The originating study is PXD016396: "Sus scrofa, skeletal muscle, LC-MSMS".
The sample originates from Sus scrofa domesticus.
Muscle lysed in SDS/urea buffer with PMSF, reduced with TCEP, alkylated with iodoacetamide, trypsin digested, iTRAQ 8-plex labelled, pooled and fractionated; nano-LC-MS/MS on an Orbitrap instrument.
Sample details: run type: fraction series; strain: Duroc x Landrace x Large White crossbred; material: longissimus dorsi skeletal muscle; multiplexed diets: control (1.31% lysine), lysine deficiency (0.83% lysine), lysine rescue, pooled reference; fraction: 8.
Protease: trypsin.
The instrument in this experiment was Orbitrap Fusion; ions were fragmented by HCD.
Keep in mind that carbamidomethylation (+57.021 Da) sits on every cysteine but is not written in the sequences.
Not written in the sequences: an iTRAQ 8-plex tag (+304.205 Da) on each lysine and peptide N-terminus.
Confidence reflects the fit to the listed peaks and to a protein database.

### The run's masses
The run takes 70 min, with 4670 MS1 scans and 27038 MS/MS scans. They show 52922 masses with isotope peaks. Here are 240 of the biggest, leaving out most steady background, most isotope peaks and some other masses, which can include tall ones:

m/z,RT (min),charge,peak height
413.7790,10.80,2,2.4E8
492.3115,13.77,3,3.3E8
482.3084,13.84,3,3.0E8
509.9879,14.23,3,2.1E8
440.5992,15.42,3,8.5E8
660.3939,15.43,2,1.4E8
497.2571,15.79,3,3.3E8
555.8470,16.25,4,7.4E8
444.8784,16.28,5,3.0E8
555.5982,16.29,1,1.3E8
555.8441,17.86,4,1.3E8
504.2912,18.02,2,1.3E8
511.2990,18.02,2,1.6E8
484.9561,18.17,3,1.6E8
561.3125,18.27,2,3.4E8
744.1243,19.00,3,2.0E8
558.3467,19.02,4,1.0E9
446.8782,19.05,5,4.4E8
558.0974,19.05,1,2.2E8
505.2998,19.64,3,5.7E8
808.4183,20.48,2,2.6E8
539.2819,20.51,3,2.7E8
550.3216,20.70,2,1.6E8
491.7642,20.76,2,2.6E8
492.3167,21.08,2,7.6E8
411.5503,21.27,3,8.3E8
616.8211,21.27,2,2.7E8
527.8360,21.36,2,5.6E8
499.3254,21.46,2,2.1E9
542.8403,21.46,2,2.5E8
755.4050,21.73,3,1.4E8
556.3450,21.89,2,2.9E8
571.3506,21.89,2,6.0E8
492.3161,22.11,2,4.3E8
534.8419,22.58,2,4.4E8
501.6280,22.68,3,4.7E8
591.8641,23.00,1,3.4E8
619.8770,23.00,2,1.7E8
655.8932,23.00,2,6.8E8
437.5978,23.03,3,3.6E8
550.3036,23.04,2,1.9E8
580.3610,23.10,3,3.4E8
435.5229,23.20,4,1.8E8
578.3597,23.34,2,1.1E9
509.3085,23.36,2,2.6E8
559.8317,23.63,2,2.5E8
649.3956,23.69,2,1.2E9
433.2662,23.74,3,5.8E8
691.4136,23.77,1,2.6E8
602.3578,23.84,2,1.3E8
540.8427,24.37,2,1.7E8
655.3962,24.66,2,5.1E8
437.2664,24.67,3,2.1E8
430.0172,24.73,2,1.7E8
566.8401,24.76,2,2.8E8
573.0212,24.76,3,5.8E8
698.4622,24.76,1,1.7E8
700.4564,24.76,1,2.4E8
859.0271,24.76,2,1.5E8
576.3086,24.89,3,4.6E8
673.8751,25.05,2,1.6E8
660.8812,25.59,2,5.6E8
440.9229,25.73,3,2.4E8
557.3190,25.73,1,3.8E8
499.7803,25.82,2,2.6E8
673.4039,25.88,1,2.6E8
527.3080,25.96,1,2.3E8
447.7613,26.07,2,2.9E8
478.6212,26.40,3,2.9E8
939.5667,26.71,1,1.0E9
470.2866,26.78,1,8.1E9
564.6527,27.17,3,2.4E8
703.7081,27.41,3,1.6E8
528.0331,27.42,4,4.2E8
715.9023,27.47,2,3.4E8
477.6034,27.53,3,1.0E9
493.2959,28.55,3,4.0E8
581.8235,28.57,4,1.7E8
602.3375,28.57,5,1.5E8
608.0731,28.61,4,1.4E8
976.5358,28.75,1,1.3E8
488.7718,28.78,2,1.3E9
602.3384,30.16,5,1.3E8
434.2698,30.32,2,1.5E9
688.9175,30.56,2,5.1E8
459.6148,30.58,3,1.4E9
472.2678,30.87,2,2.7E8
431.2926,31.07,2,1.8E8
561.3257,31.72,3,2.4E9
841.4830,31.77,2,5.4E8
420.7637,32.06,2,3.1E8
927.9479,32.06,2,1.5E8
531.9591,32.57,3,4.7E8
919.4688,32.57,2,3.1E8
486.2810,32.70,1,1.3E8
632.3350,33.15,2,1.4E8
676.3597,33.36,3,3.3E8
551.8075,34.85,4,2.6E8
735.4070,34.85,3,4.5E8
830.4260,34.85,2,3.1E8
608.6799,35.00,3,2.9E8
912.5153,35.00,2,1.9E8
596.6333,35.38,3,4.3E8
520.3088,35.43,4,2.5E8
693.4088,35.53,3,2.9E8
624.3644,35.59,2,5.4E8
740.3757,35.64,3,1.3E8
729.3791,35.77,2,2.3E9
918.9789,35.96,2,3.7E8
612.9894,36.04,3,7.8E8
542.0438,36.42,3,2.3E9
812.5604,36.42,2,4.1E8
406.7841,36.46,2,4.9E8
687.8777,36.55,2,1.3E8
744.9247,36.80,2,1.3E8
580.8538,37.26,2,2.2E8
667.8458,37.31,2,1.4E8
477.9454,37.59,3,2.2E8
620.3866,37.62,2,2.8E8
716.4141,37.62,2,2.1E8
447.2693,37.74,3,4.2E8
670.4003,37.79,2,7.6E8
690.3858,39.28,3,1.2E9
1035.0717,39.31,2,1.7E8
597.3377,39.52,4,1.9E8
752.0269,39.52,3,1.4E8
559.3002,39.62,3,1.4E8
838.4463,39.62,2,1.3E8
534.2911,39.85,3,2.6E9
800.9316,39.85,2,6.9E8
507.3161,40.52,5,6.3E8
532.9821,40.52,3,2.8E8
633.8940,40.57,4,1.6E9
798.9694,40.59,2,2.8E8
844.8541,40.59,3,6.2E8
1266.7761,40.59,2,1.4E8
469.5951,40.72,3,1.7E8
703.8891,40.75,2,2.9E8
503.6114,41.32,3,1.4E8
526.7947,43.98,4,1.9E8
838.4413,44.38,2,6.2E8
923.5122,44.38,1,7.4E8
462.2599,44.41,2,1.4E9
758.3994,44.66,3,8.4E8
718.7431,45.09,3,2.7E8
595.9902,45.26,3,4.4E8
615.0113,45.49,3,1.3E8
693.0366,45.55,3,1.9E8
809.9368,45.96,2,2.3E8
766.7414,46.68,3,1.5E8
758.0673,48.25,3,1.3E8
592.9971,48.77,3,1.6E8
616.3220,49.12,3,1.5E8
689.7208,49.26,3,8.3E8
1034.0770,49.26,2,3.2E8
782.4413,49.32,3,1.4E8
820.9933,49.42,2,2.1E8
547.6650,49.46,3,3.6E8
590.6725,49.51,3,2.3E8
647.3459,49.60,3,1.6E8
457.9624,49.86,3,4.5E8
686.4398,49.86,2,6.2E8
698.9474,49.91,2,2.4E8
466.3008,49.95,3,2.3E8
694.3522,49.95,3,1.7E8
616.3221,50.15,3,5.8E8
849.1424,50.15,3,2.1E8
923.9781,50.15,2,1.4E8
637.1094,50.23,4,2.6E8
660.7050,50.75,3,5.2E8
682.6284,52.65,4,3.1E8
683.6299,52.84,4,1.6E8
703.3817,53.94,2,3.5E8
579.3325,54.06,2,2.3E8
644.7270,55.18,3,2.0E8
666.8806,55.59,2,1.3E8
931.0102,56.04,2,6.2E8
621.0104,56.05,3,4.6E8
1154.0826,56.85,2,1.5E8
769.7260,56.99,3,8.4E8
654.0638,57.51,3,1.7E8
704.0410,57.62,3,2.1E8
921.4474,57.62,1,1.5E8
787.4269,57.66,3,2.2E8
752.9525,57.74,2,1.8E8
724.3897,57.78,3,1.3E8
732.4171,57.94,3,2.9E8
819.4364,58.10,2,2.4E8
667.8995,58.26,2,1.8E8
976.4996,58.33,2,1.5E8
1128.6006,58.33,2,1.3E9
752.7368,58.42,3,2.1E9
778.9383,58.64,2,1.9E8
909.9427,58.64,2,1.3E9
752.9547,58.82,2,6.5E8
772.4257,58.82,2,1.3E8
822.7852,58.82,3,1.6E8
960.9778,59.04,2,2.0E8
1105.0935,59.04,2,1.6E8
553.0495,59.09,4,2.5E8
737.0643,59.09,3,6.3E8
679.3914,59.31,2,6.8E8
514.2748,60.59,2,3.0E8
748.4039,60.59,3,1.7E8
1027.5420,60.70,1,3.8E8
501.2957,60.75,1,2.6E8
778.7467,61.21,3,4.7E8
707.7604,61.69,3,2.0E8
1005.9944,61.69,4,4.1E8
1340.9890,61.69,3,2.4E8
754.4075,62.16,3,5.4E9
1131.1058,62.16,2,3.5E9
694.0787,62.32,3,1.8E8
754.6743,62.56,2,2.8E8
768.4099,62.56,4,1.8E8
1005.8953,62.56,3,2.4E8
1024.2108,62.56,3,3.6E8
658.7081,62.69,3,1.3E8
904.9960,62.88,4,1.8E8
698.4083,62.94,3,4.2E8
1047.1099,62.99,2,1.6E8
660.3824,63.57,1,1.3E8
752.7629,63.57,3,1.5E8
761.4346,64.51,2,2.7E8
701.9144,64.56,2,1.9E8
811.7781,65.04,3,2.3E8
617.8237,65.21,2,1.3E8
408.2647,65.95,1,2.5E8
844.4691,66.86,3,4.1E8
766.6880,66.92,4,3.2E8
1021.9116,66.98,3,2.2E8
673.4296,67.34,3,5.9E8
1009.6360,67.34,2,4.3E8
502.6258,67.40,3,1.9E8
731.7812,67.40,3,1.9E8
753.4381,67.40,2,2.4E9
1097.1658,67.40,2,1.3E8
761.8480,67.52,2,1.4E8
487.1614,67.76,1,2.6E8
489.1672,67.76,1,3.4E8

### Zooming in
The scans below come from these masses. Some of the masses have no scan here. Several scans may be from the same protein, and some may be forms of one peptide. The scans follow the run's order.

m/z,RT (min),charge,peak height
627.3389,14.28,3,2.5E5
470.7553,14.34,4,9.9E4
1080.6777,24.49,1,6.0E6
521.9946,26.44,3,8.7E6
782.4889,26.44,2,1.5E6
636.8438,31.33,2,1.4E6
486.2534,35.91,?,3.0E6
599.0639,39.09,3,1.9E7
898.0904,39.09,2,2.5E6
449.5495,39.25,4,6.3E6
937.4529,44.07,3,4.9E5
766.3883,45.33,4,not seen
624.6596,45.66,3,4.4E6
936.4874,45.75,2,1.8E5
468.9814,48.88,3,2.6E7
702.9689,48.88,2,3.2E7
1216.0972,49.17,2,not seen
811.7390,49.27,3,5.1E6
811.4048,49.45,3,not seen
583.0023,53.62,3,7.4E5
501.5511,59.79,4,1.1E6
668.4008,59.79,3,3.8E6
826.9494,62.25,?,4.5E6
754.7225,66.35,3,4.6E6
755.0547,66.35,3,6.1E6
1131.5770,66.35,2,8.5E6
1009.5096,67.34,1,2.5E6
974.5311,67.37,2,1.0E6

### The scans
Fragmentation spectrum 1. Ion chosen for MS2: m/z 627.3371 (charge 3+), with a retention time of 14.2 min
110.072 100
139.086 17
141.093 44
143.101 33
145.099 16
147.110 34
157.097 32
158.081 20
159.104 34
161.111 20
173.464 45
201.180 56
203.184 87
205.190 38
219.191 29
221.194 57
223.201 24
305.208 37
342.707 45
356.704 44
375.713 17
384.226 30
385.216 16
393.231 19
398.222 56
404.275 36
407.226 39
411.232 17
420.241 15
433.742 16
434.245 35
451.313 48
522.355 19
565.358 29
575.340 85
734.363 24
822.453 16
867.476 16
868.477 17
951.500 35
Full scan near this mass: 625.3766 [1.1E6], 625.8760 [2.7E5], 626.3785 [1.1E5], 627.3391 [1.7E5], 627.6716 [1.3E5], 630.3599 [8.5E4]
Shortlist:
1) VGNHTAEGSGTNK, 99%
Peak annotations:
- 110.072: H immonium
- 305.208: intact tag
- 356.704: b4 2+
- 398.222: b5-H2O 2+
- 404.275: b1
- 407.226: b5 2+
- 433.742: b6-H2O 2+
- 434.245: y6 2+
- 451.313: y1
- 565.358: y2
- 575.340: b3
- 867.476: y6
- 868.477: y6 isotope

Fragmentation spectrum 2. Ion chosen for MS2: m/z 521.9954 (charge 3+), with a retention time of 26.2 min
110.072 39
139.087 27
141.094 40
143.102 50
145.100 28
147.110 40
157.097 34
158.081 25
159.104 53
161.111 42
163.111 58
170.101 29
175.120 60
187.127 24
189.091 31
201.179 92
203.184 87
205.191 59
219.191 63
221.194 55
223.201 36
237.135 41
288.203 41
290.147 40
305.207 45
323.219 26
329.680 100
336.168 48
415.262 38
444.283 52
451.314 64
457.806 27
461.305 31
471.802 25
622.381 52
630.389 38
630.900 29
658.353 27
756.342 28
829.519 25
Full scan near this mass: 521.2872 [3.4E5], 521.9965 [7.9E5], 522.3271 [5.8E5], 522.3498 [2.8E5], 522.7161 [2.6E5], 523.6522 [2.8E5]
Shortlist:
1) RPITGLGGGK, 90%
Peak annotations:
- 415.262: b5 2+
- 451.314: y1
- 461.305: b1
- 471.802: b6 2+
- 622.381: y4
- 829.519: b5

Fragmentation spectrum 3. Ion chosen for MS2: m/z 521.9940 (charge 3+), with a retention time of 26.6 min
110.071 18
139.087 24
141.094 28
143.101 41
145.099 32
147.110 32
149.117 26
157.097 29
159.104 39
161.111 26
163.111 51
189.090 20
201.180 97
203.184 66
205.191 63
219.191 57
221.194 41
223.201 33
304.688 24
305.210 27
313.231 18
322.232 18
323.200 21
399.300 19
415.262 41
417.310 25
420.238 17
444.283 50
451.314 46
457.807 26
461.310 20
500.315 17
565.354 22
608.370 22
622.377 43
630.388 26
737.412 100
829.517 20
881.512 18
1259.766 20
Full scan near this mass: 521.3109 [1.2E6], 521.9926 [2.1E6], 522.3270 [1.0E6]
Same precursor as scan 2 and at about the same time. Shared peaks include scan 2's b1, b5, b5 2+, y1 and y4.
Shortlist:
1) RPITGLGGGK, 99%
Peak annotations:
- 305.210: intact tag
- 415.262: b5 2+
- 451.314: y1
- 461.310: b1
- 500.315: b7 2+
- 565.354: y3
- 622.377: y4
- 829.517: b5

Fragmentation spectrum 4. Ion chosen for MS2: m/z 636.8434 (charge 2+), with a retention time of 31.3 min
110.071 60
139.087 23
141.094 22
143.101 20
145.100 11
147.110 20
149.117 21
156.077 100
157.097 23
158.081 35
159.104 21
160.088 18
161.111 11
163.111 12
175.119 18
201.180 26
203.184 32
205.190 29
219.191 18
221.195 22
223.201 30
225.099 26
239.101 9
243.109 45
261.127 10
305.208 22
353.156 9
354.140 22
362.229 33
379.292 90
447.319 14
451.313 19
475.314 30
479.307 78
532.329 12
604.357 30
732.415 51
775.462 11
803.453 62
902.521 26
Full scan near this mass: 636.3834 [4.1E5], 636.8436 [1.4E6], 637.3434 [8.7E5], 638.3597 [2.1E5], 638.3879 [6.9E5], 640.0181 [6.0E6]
Shortlist:
1) GIEQAVQSH, 99%
Peak annotations:
- 110.071: H immonium
- 156.077: y1
- 225.099: y2-H2O
- 243.109: y2
- 353.156: y3-H2O
- 354.140: y3-NH3
- 362.229: b1
- 447.319: a2
- 475.314: b2
- 604.357: b3
- 732.415: b4
- 775.462: a5
- 803.453: b5
- 902.521: b6

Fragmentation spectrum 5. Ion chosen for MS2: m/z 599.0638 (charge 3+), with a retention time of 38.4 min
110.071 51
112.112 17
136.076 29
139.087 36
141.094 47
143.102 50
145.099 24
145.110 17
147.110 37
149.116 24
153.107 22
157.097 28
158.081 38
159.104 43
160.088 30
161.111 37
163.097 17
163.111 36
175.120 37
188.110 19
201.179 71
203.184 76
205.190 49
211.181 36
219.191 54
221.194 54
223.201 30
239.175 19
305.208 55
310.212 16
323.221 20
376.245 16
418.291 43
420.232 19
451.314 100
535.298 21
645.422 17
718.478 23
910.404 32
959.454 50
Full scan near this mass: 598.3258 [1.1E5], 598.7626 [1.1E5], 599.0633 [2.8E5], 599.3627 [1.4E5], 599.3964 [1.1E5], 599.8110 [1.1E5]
Shortlist:
1) ILNKPGLK, 90%
Peak annotations:
- 418.291: b1
- 451.314: y1
- 645.422: b3
- 718.478: y4

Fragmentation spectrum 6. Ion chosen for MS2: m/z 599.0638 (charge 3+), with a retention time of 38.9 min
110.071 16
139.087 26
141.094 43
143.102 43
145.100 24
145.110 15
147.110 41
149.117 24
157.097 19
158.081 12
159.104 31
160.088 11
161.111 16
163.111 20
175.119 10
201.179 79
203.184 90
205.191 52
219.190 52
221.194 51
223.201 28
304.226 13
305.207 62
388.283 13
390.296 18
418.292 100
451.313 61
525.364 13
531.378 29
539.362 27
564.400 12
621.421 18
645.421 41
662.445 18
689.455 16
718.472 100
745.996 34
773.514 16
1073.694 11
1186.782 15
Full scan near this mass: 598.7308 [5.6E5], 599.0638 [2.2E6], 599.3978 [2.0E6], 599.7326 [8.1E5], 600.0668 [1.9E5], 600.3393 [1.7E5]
The same precursor as scan 5 and at about the same time. The peaks in common include scan 5's b1, b3, y1 and y4.
Shortlist:
1) ILNKPGLK, 99%
Peak annotations:
- 390.296: a1
- 418.292: b1
- 451.313: y1
- 531.378: b2
- 539.362: b4 2+
- 564.400: y2
- 621.421: y3
- 645.421: b3
- 689.455: y7 2+
- 718.472: y4

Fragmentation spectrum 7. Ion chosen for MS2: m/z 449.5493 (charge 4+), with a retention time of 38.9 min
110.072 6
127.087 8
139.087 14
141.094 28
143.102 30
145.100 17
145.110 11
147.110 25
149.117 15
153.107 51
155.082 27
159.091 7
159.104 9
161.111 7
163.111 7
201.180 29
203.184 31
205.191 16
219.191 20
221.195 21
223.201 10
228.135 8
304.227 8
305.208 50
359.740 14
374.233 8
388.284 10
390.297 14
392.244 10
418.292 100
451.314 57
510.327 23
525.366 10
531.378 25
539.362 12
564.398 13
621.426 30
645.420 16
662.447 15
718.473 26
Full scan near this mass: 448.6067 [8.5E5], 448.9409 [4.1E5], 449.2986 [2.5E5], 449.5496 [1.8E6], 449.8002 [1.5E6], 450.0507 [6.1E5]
Same neutral mass as scan 5, at another charge. The peaks in common include scan 5's b1, b3, y1 and y4.
Shortlist:
1) ILNKPGLK, 99%
Peak annotations:
- 359.740: y4 2+
- 390.297: a1
- 418.292: b1
- 451.314: y1
- 531.378: b2
- 539.362: b4 2+
- 564.398: y2
- 621.426: y3
- 645.420: b3
- 718.473: y4

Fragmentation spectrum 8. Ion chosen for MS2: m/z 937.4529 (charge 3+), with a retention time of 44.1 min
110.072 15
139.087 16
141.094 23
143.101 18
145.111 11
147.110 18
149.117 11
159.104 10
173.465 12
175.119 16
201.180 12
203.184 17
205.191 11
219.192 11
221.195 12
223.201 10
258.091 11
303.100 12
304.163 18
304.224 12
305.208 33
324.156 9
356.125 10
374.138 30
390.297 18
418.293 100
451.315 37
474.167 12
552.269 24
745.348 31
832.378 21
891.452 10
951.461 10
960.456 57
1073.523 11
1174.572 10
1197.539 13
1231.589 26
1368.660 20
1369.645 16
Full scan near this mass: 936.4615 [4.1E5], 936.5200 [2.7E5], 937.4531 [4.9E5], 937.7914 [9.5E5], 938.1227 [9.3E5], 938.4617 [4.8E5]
Shortlist:
1) IPCSEPPEIDHGTIQSPGSAEER, 99%
Peak annotations:
- 110.072: H immonium
- 175.119: y1
- 258.091: internal PC
- 304.163: y2
- 324.156: internal EPP
- 390.297: a1
- 418.293: b1
- 474.167: internal PCSE
- 552.269: internal PPEID
- 745.348: y7
- 832.378: y8
- 891.452: b5
- 951.461: y18-H2O 2+
- 960.456: y9
- 1073.523: y10
- 1174.572: y11
- 1231.589: y12
- 1368.660: y13

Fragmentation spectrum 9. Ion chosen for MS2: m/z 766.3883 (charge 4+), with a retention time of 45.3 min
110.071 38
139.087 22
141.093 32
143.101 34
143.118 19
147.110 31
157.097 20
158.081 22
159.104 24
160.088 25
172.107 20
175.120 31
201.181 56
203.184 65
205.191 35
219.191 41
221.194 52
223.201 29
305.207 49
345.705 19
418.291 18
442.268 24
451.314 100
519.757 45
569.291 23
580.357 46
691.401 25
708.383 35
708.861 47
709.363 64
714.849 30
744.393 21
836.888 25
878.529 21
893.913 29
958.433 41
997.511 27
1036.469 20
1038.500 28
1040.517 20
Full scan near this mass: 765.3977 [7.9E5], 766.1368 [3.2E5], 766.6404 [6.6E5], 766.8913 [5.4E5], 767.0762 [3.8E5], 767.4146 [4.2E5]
Shortlist:
1) HIDCAHVYQN(deam)ENEVGLGLQEK, 85%
2) HIDCAHVYQNEN(deam)EVGLGLQEK, 10%
The fragments leave the site open.
Peak annotations, taking the likeliest candidate:
- 110.071: H immonium
- 345.705: y3-H2O 2+
- 442.268: b1
- 451.314: y1
- 519.757: b6 2+
- 569.291: b7 2+
- 580.357: y2
- 691.401: y3-NH3
- 714.849: b9 2+
- 836.888: b11 2+
- 878.529: y5
- 893.913: b12 2+
- 958.433: b13 2+
- 1036.469: b15 2+
- 1038.500: b6

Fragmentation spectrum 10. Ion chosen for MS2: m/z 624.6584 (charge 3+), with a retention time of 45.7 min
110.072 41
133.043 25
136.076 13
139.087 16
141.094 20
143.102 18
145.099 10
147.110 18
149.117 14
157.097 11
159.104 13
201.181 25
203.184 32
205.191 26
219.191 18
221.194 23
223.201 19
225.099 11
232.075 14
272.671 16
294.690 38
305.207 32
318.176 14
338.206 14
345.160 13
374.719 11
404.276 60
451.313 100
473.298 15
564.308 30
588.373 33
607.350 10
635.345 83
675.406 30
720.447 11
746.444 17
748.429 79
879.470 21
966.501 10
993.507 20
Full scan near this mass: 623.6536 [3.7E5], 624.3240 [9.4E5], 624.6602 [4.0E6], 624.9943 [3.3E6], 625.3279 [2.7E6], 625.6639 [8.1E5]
Shortlist:
1) VCALMSCASHK, 99%
Peak annotations:
- 110.072: H immonium
- 133.043: C(cam) immonium
- 225.099: internal SH
- 232.075: internal CA
- 294.690: y2 2+
- 338.206: y3 2+
- 345.160: internal CAL
- 404.276: b1
- 451.313: y1
- 564.308: b2
- 588.373: y2
- 607.350: a3
- 635.345: b3
- 675.406: y3
- 746.444: y4
- 748.429: b4
- 879.470: b5
- 966.501: b6
- 993.507: y6

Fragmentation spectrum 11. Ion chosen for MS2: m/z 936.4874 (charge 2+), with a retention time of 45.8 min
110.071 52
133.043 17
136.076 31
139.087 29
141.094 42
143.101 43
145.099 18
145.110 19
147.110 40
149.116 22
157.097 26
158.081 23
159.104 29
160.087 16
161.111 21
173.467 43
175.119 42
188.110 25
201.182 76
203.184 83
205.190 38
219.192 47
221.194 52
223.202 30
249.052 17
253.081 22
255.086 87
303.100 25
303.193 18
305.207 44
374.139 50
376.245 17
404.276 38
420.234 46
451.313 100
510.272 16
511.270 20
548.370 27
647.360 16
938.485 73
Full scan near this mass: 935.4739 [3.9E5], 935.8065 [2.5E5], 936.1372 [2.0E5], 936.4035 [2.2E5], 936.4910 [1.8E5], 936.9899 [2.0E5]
Shortlist:
1) VCALMSCASHK, 30%
2) none of these, 70%
Peak annotations:
- 110.071: H immonium
- 133.043: C(cam) immonium
- 404.276: b1
- 451.313: y1

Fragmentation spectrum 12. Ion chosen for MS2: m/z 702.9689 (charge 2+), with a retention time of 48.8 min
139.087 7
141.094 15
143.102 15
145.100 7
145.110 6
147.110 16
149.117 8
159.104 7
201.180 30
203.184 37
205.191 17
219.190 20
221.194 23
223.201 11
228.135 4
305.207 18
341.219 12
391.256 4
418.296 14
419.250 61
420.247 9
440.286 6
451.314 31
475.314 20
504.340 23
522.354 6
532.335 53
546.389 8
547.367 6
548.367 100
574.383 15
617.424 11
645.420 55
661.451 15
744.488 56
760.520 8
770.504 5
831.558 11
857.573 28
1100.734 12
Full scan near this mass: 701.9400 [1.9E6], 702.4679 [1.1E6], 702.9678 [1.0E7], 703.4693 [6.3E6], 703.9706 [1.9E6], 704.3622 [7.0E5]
Shortlist:
1) NLIVIPK, 90%
Peak annotations:
- 391.256: a1
- 419.250: b1
- 451.314: y1
- 504.340: a2
- 532.335: b2
- 548.367: y2
- 617.424: a3
- 645.420: b3
- 661.451: y3
- 744.488: b4
- 760.520: y4
- 857.573: b5

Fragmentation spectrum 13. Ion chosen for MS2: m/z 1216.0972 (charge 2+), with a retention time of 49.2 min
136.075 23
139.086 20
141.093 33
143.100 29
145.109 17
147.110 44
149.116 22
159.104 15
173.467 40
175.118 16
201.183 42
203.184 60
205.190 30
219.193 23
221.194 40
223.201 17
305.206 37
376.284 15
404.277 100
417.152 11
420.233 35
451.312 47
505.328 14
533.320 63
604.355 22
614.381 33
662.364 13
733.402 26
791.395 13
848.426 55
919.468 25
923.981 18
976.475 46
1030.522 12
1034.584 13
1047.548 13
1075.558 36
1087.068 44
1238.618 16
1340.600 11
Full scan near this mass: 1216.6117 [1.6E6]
Shortlist:
1) VEAEDAGVYYCQQYK, 99%
Peak annotations:
- 136.075: Y immonium
- 376.284: a1
- 404.277: b1
- 417.152: internal CQQ
- 451.312: y1
- 505.328: a2
- 533.320: b2
- 604.355: b3
- 614.381: y2
- 733.402: b4
- 848.426: b5
- 919.468: b6
- 976.475: b7
- 1030.522: y5
- 1075.558: b8
- 1238.618: b9

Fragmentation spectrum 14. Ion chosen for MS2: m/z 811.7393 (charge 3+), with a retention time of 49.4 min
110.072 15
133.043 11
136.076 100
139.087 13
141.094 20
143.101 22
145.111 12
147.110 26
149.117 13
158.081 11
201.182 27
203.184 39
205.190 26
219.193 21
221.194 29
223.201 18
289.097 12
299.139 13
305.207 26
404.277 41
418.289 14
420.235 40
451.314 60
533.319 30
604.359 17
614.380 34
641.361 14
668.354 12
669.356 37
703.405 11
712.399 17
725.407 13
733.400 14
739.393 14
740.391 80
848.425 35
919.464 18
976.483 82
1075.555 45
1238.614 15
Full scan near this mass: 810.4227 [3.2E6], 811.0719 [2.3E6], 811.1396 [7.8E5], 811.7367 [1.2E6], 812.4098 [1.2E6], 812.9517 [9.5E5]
Shortlist:
1) VEAEDAGVYYCQQYK at M+2, 98%
Peak annotations:
- 133.043: C(cam) immonium
- 136.076: Y immonium
- 289.097: internal CQ
- 404.277: b1
- 451.314: y1
- 533.319: b2
- 604.359: b3
- 614.380: y2
- 725.407: y3-NH3
- 733.400: b4
- 848.425: b5
- 919.464: b6
- 976.483: b7
- 1075.555: b8
- 1238.614: b9

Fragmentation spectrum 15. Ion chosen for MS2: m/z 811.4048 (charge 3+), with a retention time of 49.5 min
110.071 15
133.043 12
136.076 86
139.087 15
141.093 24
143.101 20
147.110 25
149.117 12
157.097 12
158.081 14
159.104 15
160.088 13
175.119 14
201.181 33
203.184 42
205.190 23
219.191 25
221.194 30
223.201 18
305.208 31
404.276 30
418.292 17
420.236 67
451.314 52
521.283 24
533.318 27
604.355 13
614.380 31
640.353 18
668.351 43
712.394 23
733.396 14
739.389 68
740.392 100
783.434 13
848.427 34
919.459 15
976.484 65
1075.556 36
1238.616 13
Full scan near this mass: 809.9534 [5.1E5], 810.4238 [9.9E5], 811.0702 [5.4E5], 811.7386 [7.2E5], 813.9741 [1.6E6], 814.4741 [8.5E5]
Shortlist:
1) VEAEDAGVYYCQQYK at M+1, 98%
Peak annotations:
- 133.043: C(cam) immonium
- 136.076: Y immonium
- 305.208: intact tag
- 404.276: b1
- 451.314: y1
- 533.318: b2
- 604.355: b3
- 614.380: y2
- 733.396: b4
- 848.427: b5
- 919.459: b6
- 976.484: b7
- 1075.556: b8
- 1238.616: b9

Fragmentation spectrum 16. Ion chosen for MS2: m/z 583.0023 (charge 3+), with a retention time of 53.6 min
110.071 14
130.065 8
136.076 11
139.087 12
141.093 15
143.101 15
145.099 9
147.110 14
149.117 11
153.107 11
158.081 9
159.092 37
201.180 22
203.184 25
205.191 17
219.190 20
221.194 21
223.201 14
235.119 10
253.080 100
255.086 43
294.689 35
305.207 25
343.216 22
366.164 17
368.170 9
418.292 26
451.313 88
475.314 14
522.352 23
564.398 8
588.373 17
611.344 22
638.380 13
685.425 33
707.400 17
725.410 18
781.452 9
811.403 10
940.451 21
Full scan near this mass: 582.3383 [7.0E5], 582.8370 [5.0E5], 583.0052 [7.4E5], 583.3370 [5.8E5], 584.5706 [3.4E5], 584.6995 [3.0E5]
Shortlist:
1) IGYSLQGLCK, 99%
Peak annotations:
- 136.076: Y immonium
- 418.292: b1
- 451.313: y1
- 475.314: b2
- 611.344: y2
- 638.380: b3
- 707.400: b4-H2O
- 725.410: b4
- 781.452: y4

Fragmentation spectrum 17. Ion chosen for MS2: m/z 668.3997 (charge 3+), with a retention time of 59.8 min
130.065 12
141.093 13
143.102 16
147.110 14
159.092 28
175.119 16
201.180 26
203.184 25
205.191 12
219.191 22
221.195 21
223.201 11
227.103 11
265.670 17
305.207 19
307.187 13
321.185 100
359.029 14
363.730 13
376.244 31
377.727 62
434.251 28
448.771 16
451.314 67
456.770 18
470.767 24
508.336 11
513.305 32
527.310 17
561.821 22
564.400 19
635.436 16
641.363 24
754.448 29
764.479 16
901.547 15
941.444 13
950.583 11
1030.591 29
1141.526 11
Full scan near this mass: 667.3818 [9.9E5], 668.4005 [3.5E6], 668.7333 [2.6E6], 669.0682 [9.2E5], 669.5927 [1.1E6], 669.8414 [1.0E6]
Shortlist:
1) AHQLWLSVEALK, 99%
Peak annotations:
- 159.092: W immonium
- 321.185: b3 2+
- 376.244: b1
- 377.727: b4 2+
- 451.314: y1
- 470.767: b5 2+
- 513.305: b2
- 527.310: b6 2+
- 561.821: b7-H2O 2+
- 564.400: y2
- 635.436: y3
- 641.363: b3
- 754.448: b4
- 764.479: y4
- 950.583: y6

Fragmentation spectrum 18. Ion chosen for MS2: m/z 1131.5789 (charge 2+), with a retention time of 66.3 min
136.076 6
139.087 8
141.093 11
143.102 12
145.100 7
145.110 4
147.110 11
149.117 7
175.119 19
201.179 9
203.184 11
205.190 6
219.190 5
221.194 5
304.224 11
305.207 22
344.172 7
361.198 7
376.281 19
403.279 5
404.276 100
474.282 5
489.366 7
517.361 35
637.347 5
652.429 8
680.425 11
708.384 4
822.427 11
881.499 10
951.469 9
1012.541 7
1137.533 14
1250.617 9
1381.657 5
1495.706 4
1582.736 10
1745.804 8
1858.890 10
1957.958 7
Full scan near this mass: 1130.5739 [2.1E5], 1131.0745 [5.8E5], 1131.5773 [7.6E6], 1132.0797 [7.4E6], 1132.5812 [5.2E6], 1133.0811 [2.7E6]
Shortlist:
1) VLYSNMLGEENAYLWR, 99%
Peak annotations:
- 136.076: Y immonium
- 175.119: y1
- 344.172: y2-NH3
- 361.198: y2
- 404.276: b1
- 474.282: y3
- 489.366: a2
- 517.361: b2
- 637.347: y4
- 652.429: a3
- 680.425: b3
- 708.384: y5
- 822.427: y6
- 881.499: b5
- 951.469: y7
- 1012.541: b6
- 1137.533: y9
- 1250.617: y10
- 1381.657: y11
- 1495.706: y12
- 1582.736: y13
- 1745.804: y14
- 1858.890: y15

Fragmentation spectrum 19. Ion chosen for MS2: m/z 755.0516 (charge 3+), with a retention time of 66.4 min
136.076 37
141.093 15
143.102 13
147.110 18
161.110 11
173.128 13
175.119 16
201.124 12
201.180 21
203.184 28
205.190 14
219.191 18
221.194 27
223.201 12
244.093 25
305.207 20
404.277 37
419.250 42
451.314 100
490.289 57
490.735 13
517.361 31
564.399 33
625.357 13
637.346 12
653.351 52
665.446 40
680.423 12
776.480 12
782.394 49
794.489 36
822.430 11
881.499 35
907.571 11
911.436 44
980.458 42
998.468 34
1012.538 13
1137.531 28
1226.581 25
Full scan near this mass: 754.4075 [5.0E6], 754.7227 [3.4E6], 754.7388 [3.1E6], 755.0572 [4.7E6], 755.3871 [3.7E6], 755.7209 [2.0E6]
Shortlist:
1) VLYSNMLGEENAYLWR at M+1, 99%
Peak annotations:
- 136.076: Y immonium
- 175.119: y1
- 404.277: b1
- 517.361: b2
- 637.346: y4
- 680.423: b3
- 822.430: y6
- 881.499: b5
- 1012.538: b6
- 1137.531: y9

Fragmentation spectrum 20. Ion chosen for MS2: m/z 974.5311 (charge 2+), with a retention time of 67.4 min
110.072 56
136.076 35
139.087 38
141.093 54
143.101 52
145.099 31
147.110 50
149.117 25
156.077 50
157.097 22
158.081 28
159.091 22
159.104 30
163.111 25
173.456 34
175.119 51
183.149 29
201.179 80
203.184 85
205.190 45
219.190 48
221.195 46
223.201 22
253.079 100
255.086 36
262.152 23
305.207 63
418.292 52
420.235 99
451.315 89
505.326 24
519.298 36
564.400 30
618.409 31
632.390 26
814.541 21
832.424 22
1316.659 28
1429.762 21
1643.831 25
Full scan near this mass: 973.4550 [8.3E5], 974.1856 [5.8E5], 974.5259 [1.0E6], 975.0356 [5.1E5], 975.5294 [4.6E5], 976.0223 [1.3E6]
Shortlist:
1) DVLLELEEQLAESR, 90%
Peak annotations:
- 175.119: y1
- 262.152: y2
- 420.235: b1
- 519.298: b2
- 632.390: b3
- 832.424: y7
- 1316.659: y11
- 1429.762: y12

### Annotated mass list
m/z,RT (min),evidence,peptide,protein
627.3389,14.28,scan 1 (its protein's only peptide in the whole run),VGNHTAEGSGTNK,STAU1 (rests on one peptide)
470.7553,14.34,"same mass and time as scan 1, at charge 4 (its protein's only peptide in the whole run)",VGNHTAEGSGTNK,STAU1 (rests on one peptide)
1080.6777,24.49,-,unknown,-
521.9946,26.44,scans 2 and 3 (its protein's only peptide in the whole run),RPITGLGGGK,FHL3 (rests on one peptide)
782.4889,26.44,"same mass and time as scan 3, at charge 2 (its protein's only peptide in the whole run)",RPITGLGGGK,FHL3 (rests on one peptide)
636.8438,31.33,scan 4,GIEQAVQSH,MICOS complex subunit MIC60 (A0A481C5P1)
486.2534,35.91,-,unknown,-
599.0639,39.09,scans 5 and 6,ILNKPGLK,AKR1B1
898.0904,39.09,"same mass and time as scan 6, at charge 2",ILNKPGLK,AKR1B1
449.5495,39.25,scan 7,ILNKPGLK,AKR1B1
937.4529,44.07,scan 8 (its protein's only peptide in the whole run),IPCSEPPEIDHGTIQSPGSAEER,CFH (rests on one peptide)
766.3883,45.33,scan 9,HIDCAHVYQN(deam)ENEVGLGLQEK (site uncertain),AKR1B1
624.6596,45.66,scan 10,VCALMSCASHK,AKR1B1
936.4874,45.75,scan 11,VCALMSCASHK (only a guess),"AKR1B1, if the peptide is right"
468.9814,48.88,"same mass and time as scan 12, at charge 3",NLIVIPK,AKR1B1
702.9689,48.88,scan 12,NLIVIPK,AKR1B1
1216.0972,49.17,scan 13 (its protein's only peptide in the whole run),VEAEDAGVYYCQQYK,Ig-like domain-containing protein (F1S9H7) (rests on one peptide)
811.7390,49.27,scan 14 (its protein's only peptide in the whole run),VEAEDAGVYYCQQYK at M+2,Ig-like domain-containing protein (F1S9H7) (rests on one peptide)
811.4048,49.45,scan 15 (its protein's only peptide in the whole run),VEAEDAGVYYCQQYK at M+1,Ig-like domain-containing protein (F1S9H7) (rests on one peptide)
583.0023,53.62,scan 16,IGYSLQGLCK,SLC25A3
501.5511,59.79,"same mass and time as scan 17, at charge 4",AHQLWLSVEALK,MICOS complex subunit MIC60 (A0A481C5P1)
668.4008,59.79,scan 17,AHQLWLSVEALK,MICOS complex subunit MIC60 (A0A481C5P1)
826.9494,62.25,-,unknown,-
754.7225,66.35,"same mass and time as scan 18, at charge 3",VLYSNMLGEENAYLWR,SLC25A3
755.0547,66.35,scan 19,VLYSNMLGEENAYLWR at M+1,SLC25A3
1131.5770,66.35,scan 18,VLYSNMLGEENAYLWR,SLC25A3
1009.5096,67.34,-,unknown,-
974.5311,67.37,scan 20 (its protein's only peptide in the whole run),DVLLELEEQLAESR,LRRFIP1 (rests on one peptide)

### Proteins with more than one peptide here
- Scans 4 and 17: 2 peptides of MICOS complex subunit MIC60 (A0A481C5P1). These scans cover residues 548-556 and 566-577 of its 758 residues.
- Scans 5, 6, 7, 9, 10 and 12: 4 peptides of Aldo-keto reductase family 1 member B1 (AKR1B1, P80276). These scans cover residues 42-62, 170-177, 257-263 and 298-308 of its 316 residues. Scan 11 may belong here too.
- Scans 16, 18 and 19: 2 peptides of Solute carrier family 25 member 3 (SLC25A3, A0A287BGP7). These scans cover residues 173-182 and 191-206 of its 413 residues.